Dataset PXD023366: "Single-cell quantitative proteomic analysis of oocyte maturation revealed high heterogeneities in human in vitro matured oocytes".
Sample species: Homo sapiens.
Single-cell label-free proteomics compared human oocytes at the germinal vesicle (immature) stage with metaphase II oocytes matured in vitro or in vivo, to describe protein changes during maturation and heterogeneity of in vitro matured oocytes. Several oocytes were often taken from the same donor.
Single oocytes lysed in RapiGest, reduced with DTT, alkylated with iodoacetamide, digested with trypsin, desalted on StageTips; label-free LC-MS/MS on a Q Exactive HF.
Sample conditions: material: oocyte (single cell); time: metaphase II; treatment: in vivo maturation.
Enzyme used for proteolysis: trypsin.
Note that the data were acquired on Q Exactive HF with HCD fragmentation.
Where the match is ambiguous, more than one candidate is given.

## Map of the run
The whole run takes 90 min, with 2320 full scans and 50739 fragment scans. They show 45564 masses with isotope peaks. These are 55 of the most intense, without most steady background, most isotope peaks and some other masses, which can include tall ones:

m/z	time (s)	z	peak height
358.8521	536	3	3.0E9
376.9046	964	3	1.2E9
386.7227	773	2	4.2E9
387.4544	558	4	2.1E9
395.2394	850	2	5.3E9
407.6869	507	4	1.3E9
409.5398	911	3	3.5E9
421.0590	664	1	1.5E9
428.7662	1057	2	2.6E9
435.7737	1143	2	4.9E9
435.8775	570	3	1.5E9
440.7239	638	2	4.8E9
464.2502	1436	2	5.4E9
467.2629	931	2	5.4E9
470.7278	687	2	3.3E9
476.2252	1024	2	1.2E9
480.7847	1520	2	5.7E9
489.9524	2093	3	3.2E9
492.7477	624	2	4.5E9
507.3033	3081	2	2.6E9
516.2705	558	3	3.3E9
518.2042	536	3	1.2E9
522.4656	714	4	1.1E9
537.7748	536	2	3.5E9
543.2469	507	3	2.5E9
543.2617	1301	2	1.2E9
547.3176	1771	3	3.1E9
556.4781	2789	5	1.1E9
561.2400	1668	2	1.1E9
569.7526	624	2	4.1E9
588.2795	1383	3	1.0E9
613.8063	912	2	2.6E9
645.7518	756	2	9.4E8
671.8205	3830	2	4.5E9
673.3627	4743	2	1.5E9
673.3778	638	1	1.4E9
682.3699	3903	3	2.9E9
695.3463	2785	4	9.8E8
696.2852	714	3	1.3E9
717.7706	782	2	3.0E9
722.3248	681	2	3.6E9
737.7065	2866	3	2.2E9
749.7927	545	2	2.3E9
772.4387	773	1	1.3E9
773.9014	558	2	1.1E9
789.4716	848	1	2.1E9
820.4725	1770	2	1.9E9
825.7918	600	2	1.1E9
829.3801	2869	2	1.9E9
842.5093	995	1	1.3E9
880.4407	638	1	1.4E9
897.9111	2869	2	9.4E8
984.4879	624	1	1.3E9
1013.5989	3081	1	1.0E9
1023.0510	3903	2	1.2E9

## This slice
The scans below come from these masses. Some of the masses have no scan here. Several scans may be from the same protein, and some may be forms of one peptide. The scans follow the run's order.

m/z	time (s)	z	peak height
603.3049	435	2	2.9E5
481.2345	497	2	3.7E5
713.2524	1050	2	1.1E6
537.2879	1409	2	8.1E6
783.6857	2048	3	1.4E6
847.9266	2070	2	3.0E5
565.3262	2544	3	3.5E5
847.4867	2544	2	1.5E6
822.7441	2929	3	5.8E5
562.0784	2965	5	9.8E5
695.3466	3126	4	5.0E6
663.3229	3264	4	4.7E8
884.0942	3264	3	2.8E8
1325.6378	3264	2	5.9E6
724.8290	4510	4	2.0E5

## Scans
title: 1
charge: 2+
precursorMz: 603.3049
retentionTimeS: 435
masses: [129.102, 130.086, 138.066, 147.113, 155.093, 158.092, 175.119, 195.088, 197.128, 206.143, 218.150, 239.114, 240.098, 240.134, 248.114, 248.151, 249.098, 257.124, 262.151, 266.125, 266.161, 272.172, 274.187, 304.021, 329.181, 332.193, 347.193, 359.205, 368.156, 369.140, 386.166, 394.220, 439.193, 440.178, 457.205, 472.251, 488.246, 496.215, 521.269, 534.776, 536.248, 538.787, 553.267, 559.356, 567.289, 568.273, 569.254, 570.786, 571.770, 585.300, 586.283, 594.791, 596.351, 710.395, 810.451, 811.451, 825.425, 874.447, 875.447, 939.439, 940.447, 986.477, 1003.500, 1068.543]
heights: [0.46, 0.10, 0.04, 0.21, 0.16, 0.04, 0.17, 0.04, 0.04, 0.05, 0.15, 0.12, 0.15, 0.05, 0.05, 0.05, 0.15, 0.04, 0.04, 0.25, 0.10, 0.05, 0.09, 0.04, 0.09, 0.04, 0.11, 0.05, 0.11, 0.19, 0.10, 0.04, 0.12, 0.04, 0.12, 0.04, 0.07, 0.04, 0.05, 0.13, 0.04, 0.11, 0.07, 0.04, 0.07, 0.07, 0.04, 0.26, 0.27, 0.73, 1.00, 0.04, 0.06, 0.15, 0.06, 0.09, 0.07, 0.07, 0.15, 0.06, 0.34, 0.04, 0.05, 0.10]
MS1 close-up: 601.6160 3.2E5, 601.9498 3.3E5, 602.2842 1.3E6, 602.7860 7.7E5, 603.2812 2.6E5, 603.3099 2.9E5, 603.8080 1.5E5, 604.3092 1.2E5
Labelled peaks: 175.119 y1, 272.172 y2, 596.351 y5, 710.395 y6, 825.425 y7, 940.447 y8, 1068.543 y9, 534.776 y9++, 266.161 b2, 496.215 b4, 158.092 y1-NH3, 248.151 b2-H2O, 594.791 prec-NH3++
Ranked matches: {"HKDDNPNLPR": "confident"}

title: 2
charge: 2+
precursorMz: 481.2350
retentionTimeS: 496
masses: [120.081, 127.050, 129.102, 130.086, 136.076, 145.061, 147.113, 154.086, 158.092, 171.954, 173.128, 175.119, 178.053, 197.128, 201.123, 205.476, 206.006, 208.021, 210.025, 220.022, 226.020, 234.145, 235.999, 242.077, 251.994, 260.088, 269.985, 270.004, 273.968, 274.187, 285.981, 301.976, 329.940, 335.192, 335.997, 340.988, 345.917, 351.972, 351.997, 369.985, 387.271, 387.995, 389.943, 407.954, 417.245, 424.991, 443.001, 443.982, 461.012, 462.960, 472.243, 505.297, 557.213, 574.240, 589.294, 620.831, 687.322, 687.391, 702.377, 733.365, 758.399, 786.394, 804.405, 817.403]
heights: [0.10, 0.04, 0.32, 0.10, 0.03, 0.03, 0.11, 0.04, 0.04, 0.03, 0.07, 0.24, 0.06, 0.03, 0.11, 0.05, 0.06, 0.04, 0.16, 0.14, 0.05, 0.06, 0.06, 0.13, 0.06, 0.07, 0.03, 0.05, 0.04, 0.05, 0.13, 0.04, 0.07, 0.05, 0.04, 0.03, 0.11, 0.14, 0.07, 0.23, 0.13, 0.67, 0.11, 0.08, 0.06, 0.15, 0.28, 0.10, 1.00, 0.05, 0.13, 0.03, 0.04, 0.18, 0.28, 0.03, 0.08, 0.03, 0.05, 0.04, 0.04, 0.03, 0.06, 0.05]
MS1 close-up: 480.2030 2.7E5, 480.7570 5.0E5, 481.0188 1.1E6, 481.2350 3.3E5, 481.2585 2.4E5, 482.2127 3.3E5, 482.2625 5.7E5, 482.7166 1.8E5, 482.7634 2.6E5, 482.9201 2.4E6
Labelled peaks: 147.113 y1, 417.245 y4, 589.294 y6, 702.377 y7, 817.403 y8, 145.061 b2, 260.088 b3, 129.102 y1-H2O, 130.086 y1-NH3, 127.050 b2-H2O, 242.077 b3-H2O
Ranked matches: {"GSDIGDNGVK": "fairly confident"}

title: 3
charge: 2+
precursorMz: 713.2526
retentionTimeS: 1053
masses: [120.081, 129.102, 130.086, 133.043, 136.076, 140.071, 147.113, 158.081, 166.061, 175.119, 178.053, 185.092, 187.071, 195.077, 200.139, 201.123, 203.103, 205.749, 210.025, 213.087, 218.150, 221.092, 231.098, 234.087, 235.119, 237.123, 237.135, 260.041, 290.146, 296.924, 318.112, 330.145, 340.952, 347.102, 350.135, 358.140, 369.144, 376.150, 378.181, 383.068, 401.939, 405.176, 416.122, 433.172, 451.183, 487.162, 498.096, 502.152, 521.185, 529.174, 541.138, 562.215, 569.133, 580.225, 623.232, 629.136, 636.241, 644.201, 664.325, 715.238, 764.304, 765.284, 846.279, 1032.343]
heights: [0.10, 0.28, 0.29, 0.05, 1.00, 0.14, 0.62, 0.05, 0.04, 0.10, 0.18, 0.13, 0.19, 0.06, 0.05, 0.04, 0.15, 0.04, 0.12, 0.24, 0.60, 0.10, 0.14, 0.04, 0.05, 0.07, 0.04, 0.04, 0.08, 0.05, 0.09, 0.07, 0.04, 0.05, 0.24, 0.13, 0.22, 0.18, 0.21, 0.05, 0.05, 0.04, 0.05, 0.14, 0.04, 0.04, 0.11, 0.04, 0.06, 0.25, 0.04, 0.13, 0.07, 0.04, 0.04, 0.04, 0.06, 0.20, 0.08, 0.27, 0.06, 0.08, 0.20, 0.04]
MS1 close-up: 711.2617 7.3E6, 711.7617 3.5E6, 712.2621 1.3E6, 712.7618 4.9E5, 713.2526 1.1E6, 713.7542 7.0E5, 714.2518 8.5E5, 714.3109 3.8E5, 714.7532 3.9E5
Labelled peaks: 147.113 y1, 218.150 y2, 369.144 y3, 529.174 y4, 644.201 y5, 715.238 y6, 846.279 y7, 1032.343 y9, 231.098 b2, 451.183 b4, 580.225 b5, 129.102 y1-H2O, 130.086 y1-NH3, 200.139 y2-H2O, 201.123 y2-NH3, 213.087 b2-H2O, 376.150 b3-H2O, 433.172 b4-H2O, 562.215 b5-H2O, 203.103 a2, 187.071 int(GE), 221.092 int(YG), 318.112 int(GEM), 347.102 int(ADC[+57.0215]), 350.135 int(YGE), 383.068 int(C[+57.0215]C[+47.9847]A), 498.096 int(ADC[+57.0215]C[+47.9847]), 133.043 immonium C(cam), 136.076 immonium Y
Ranked matches: {"ETYGEMADC[+57.0215]C[+47.9847]AK": "fairly confident"}

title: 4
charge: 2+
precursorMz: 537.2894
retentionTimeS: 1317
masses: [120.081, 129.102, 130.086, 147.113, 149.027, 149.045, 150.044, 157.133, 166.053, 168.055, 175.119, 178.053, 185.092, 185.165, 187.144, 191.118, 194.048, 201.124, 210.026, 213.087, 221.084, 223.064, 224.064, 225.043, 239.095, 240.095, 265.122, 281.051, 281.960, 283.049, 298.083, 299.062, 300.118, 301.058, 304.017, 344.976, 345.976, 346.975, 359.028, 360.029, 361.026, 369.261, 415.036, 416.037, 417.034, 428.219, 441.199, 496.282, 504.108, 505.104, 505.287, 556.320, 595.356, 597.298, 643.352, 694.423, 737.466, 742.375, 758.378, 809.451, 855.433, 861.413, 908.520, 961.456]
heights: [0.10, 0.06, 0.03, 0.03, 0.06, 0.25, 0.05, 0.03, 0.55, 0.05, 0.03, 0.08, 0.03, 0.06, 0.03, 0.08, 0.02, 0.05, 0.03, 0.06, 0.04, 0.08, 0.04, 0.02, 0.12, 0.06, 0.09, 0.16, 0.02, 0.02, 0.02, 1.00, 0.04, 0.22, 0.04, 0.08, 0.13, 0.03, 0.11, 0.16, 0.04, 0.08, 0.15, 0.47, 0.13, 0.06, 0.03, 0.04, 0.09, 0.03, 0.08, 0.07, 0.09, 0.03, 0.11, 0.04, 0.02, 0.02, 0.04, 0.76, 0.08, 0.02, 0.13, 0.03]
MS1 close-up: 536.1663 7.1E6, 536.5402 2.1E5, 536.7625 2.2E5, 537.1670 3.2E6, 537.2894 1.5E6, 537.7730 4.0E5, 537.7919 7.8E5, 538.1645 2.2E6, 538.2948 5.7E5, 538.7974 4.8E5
Labelled peaks: 166.053 y1, 265.122 y2, 861.413 y7, 369.261 b3, 595.356 b5, 694.423 b6, 809.451 b7, 908.520 b8, 201.124 y2-CH4SO, 185.165 a2, 505.287 prec-CH4SO++, 441.199 int(PEVD)
Ranked matches: {"LVRPEVDVM[+15.9949]": "confident"}

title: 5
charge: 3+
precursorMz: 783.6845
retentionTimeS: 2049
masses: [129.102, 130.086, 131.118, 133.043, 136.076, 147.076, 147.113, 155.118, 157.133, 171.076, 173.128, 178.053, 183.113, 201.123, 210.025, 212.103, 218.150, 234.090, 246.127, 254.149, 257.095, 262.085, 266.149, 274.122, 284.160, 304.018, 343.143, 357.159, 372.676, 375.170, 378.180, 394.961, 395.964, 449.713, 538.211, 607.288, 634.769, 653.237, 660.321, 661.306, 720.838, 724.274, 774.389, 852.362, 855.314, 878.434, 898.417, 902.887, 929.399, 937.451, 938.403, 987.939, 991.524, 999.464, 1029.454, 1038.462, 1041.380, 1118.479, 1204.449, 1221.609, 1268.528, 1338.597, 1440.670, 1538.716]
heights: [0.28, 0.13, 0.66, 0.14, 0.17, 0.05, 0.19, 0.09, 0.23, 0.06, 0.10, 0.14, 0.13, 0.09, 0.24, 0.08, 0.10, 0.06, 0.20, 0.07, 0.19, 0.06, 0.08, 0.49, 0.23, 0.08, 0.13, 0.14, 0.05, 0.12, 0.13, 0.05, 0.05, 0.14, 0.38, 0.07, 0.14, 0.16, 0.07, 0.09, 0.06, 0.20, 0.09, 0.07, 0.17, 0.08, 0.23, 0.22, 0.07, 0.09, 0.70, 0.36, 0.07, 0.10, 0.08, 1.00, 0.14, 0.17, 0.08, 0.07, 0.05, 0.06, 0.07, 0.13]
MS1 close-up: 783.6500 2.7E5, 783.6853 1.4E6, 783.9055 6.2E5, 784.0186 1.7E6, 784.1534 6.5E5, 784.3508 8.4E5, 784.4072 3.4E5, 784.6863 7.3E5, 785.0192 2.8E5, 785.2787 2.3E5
Labelled peaks: 147.113 y1, 218.150 y2, 378.180 y3, 538.211 y4, 653.237 y5, 724.274 y6, 855.314 y7, 1041.380 y9, 1204.449 y10, 852.362 y14++, 902.887 y15++, 938.403 y16++, 987.939 y17++, 1038.462 y18++, 1118.479 y19++, 274.122 b2, 375.170 b3, 129.102 y1-H2O, 130.086 y1-NH3, 201.123 y2-NH3, 929.399 y16-H2O++, 1029.454 y18-H2O++, 357.159 b3-H2O, 246.127 a2, 234.090 int(C[+57.0215]T-CO), 262.085 int(C[+57.0215]T), 133.043 immonium C(cam), 136.076 immonium Y
Ranked matches: {"LC[+57.0215]TVATLRETYGEMADC[+57.0215]C[+57.0215]AK": "confident"}

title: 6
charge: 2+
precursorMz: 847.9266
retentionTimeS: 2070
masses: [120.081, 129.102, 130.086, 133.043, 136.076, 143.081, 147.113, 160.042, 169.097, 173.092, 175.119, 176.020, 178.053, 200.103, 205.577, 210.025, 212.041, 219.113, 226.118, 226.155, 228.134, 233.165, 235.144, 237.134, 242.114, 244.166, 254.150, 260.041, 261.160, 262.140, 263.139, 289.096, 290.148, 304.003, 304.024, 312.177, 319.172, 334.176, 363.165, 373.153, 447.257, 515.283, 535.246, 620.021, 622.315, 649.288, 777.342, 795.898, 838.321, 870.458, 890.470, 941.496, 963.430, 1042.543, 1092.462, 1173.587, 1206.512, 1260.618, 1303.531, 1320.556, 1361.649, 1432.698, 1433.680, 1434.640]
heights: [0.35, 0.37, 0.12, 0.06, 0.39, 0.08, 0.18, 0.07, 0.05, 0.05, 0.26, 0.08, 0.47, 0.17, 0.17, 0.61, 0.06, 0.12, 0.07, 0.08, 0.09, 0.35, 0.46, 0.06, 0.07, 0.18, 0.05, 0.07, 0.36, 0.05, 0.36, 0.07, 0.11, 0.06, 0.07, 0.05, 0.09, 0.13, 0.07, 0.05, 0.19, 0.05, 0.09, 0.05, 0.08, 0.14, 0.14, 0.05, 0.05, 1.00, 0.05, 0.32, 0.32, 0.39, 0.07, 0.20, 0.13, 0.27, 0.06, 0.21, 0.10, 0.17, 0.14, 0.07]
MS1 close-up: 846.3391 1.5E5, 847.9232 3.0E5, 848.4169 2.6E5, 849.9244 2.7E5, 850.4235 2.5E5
Labelled peaks: 175.119 y1, 312.177 y2, 870.458 y7, 941.496 y8, 1042.543 y9, 1173.587 y10, 1260.618 y11, 1432.698 y13, 263.139 b2, 334.176 b3, 235.144 a2, 169.097 int(AP), 173.092 int(AT), 233.165 int(FL-CO), 261.160 int(FL), 120.081 immonium F, 136.076 immonium Y
Ranked matches: {"YVATSMTAPSNFLHR": "confident"}

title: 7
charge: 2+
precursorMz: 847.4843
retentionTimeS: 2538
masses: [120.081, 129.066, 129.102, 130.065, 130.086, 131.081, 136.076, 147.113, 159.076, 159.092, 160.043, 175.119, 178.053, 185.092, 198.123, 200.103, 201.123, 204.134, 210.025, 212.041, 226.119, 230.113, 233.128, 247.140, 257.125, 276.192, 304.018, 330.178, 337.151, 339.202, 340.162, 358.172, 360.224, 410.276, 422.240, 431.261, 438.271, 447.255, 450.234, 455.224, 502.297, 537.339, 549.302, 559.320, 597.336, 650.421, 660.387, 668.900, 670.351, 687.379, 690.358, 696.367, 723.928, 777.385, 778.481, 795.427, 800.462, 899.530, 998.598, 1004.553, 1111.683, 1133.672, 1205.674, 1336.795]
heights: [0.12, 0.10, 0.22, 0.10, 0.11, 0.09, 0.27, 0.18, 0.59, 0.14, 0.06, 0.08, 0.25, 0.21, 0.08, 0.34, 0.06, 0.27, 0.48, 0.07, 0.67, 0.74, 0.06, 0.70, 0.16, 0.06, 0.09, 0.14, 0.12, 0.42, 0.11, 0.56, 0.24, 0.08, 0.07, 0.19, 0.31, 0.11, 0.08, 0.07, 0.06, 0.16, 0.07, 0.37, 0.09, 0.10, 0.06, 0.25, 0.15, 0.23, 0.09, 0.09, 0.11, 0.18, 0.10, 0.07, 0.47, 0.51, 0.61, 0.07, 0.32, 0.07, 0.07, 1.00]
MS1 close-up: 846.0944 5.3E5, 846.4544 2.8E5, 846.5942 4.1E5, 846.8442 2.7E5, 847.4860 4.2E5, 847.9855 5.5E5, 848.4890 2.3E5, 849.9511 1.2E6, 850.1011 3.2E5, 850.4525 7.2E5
Labelled peaks: 147.113 y1, 204.134 y2, 360.224 y4, 431.261 y5, 502.297 y6, 559.320 y7, 687.379 y8, 800.462 y9, 899.530 y10, 998.598 y11, 1111.683 y12, 1336.795 y14, 668.900 y14++, 159.076 b2, 230.113 b3, 358.172 b4, 455.224 b5, 696.367 b7, 129.102 y1-H2O, 130.086 y1-NH3, 670.351 y8-NH3, 660.387 y14-NH3++, 340.162 b4-H2O, 131.081 a2, 330.178 a4, 129.066 int(GA), 198.123 int(QP-CO), 200.103 int(AQ), 226.119 int(QP), 257.125 int(GAQ), 339.202 int(PQI), 438.271 int(PQIV), 537.339 int(PQIVV), 650.421 int(PQIVVL)
Ranked matches: {"TGAQPQIVVLQGAAGVGK": "confident"}

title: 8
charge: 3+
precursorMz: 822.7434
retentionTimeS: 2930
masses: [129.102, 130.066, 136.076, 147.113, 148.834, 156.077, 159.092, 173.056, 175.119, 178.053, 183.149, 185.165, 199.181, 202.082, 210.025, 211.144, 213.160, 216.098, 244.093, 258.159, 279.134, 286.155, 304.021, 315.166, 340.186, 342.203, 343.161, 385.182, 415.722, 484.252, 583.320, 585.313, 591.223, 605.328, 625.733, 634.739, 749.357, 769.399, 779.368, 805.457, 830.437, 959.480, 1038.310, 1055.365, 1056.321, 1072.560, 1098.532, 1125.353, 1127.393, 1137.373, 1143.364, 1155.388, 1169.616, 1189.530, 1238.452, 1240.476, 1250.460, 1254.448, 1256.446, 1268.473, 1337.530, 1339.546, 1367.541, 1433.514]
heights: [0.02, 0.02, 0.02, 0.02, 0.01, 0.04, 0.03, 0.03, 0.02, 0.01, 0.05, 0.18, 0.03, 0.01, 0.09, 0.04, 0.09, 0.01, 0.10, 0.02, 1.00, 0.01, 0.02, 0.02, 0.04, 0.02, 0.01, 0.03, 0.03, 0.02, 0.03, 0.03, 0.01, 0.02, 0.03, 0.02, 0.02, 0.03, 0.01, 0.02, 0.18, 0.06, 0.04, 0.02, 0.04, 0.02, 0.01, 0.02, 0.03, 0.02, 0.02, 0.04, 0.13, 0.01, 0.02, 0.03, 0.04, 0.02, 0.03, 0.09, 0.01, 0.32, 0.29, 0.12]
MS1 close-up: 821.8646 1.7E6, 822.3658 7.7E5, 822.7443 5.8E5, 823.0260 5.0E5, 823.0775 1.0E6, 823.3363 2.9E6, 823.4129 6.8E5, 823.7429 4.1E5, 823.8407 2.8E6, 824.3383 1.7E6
Labelled peaks: 175.119 y1, 605.328 y5, 830.437 y7, 415.722 y7++, 959.480 y8, 1072.560 y9, 1169.616 y10, 585.313 y10++, 173.056 b2, 244.093 b3, 343.161 b4, 779.368 b9-H2O, 216.098 a3, 315.166 a4
Ranked matches: {"DGAVNGPSVVGDQTPIEPQTSIER": "fairly confident"}

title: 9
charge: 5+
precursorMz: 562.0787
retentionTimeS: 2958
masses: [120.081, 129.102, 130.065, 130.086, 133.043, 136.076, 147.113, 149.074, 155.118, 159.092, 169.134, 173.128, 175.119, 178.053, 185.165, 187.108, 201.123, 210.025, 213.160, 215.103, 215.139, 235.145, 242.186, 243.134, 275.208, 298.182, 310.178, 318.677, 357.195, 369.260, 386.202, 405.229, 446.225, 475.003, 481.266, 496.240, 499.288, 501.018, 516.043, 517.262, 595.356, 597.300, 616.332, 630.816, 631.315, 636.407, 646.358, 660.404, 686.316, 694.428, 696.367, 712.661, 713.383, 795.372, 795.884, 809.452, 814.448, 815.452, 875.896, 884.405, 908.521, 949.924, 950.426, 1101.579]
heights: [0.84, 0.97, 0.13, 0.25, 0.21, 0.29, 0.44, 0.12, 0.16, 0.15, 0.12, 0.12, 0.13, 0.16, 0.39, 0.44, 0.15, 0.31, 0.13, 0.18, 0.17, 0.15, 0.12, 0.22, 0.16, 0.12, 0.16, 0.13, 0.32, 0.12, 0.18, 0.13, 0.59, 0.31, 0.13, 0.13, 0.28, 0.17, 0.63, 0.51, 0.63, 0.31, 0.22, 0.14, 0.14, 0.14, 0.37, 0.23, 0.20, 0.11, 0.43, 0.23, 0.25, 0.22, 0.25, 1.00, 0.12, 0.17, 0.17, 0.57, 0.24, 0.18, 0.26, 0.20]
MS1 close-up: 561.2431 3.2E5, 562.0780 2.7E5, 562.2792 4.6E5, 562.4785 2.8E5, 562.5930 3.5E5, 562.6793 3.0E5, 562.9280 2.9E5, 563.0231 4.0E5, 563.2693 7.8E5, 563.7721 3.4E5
Relative to scan 4, the neutral mass is about 1732.79 Da heavier. Recurring here: that scan's b3, b5, b6, b7 and b8.
Labelled peaks: 147.113 y1, 275.208 y2, 636.407 y5, 630.816 y10++, 884.405 y14++, 949.924 y15++, 213.160 b2, 369.260 b3, 595.356 b5, 298.182 b5++, 694.428 b6, 809.452 b7, 405.229 b7++, 908.521 b8, 129.102 y1-H2O, 130.086 y1-NH3, 875.896 y14-NH3++, 185.165 a2, 120.081 immonium F, 133.043 immonium C(cam), 631.315 y10++ iso1, 950.426 y15++ iso1
Ranked matches: {"LVRPEVDVMC[+57.0215]T[+27.9949]AFHDNEETFLKK": "fairly confident"}

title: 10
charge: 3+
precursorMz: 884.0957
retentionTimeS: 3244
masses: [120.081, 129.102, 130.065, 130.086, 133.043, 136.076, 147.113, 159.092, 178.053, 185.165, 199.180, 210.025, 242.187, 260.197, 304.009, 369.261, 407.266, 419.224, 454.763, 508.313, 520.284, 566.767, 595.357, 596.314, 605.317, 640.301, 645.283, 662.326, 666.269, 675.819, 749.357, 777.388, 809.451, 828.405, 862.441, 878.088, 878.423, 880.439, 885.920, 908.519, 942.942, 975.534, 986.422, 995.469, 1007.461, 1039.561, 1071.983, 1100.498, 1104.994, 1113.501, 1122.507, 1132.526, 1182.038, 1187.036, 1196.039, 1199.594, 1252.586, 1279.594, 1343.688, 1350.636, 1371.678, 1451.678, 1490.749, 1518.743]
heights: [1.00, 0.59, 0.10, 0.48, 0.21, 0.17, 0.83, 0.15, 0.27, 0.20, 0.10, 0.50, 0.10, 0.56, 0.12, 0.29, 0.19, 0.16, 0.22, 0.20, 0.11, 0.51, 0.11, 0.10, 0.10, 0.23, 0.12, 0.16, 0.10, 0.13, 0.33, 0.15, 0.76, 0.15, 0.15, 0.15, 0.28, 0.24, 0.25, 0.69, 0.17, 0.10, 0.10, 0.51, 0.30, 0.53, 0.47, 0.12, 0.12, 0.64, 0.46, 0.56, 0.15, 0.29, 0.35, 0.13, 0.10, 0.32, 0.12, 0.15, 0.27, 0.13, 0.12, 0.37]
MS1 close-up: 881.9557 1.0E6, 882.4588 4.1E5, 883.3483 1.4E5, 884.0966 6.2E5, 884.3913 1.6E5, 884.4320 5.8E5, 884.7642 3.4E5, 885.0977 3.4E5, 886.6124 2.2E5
Compared with scan 9, this peptide measures about 156.09 Da lighter. The peaks in common include scan 9's b3, b5, b7, b8 and y1.
Labelled peaks: 147.113 y1, 260.197 y2, 407.266 y3, 508.313 y4, 880.439 y7, 995.469 y8, 1132.526 y9, 566.767 y9++, 1279.594 y10, 640.301 y10++, 1350.636 y11, 675.819 y11++, 1451.678 y12, 369.261 b3, 595.357 b5, 809.451 b7, 908.519 b8, 454.763 b8++, 1039.561 b9, 520.284 b9++, 1199.594 b10, 1371.678 b12, 1518.743 b13, 828.405 b14++, 885.920 b15++, 942.942 b16++, 1007.461 b17++, 1071.983 b18++, 1122.507 b19++, 1196.039 b20++, 1252.586 b21++, 129.102 y1-H2O, 130.086 y1-NH3, 242.187 y2-H2O, 1113.501 b19-H2O++, 1187.036 b20-H2O++, 185.165 a2, 1343.688 a12, 1490.749 a13, 878.088 prec-H2O+++, 878.423 prec-NH3+++, 120.081 immonium F, 133.043 immonium C(cam)
Ranked matches: {"LVRPEVDVMC[+57.0215]TAFHDNEETFLK": "confident"}

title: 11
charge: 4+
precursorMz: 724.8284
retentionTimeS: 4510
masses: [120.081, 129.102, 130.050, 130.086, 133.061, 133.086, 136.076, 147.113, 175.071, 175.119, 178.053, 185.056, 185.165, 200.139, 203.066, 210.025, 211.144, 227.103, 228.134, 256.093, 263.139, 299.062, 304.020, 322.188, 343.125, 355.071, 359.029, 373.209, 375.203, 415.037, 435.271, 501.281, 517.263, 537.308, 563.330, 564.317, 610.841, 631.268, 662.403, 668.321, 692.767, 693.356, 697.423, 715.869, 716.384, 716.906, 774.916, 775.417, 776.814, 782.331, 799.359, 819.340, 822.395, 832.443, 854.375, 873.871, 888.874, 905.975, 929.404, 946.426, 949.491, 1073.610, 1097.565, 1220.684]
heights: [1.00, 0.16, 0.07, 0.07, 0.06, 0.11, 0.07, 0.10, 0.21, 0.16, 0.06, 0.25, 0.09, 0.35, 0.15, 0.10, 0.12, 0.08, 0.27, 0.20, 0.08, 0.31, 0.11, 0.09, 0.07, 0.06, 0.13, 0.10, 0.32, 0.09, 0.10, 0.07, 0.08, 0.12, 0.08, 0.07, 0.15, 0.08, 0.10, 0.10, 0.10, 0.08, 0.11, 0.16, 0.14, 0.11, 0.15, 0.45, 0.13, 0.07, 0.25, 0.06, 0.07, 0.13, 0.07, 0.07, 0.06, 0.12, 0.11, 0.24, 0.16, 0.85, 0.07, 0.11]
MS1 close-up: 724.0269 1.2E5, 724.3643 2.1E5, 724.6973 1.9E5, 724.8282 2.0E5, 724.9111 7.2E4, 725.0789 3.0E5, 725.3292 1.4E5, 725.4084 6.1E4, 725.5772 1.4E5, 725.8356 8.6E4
Labelled peaks: 175.119 y1, 322.188 y2, 435.271 y3, 564.317 y4, 693.356 y5, 822.395 y6, 203.066 b2, 631.268 b6, 799.359 b8, 946.426 b9, 185.056 b2-H2O, 782.331 b8-NH3, 929.404 b9-NH3, 175.071 a2, 120.081 immonium F
Ranked matches: {"DSENKGPAFVNPLIPESPEEEELFR plus an iron(III) ion in place of three protons (+52.911 Da), site not determined": "tentative"}

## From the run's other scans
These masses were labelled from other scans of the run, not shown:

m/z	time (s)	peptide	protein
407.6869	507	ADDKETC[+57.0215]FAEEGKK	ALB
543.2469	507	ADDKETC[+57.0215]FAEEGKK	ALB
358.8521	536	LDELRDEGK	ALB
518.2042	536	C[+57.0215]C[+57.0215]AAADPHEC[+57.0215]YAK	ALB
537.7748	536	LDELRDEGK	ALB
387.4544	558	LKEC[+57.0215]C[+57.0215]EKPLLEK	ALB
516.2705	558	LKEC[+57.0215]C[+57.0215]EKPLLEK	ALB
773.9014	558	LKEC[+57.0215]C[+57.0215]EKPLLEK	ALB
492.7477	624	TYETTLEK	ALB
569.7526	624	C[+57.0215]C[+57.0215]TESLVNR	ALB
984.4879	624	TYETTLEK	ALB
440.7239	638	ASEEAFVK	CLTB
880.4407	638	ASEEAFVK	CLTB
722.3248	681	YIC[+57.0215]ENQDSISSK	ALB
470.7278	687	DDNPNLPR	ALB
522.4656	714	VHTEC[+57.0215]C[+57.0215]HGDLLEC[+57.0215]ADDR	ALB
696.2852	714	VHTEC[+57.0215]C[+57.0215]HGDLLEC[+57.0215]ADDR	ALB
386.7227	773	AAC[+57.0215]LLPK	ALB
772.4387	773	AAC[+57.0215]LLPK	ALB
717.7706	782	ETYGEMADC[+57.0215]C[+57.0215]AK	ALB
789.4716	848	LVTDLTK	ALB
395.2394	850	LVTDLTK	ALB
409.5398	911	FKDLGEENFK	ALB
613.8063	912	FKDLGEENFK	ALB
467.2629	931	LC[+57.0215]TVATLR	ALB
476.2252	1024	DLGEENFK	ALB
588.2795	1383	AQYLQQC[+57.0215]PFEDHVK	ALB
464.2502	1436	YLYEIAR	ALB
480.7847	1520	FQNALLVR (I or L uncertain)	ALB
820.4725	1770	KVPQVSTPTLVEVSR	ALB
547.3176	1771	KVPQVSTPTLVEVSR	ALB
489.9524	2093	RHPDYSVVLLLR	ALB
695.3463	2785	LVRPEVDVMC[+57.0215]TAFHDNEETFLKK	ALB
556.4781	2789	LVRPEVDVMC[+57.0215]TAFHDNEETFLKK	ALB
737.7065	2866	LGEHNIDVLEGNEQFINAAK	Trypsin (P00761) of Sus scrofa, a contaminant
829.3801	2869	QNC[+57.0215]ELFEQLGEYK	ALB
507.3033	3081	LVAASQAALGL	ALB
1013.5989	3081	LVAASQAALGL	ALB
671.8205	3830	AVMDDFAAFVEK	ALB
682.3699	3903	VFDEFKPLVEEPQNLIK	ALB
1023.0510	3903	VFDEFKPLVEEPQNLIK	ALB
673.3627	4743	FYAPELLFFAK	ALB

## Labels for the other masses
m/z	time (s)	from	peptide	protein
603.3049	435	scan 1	HKDDNPNLPR	ALB
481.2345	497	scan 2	GSDIGDNGVK	NLRP14
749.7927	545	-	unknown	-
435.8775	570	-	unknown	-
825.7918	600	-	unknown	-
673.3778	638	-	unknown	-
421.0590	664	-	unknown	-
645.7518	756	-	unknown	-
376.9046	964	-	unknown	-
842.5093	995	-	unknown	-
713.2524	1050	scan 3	ETYGEMADC[+57.0215]C[+47.9847]AK	ALB
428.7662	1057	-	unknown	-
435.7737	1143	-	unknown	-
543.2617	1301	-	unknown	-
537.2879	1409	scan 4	LVRPEVDVM[+15.9949]	ALB
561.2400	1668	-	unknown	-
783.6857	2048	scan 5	LC[+57.0215]TVATLRETYGEMADC[+57.0215]C[+57.0215]AK	ALB
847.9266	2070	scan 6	YVATSMTAPSNFLHR	HSDL1
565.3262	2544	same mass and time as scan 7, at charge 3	TGAQPQIVVLQGAAGVGK	NLRP14
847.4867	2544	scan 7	TGAQPQIVVLQGAAGVGK	NLRP14
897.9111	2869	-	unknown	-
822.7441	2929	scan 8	DGAVNGPSVVGDQTPIEPQTSIER	NASP
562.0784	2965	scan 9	LVRPEVDVMC[+57.0215]T[+27.9949]AFHDNEETFLKK	ALB
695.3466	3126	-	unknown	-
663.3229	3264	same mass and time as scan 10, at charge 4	LVRPEVDVMC[+57.0215]TAFHDNEETFLK	ALB
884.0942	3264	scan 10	LVRPEVDVMC[+57.0215]TAFHDNEETFLK	ALB
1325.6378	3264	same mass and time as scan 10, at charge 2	LVRPEVDVMC[+57.0215]TAFHDNEETFLK	ALB
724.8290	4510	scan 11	DSENKGPAFVNPLIPESPEEEELFR, carrying an iron(III) ion in place of three protons (+52.911 Da) at an undetermined site (only a guess)	ACOT9, if the peptide is right

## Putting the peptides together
- Scans 1, 3, 4, 5, 9 and 10: 6 peptides of Albumin (ALB, P02768). These scans cover residues 98-117 and 129-161 of its 609 residues.
- Scans 2 and 7: 2 peptides of NACHT, LRR and PYD domains-containing protein 14 (NLRP14, Q86W24). These scans cover residues 172-189 and 738-747 of its 1093 residues.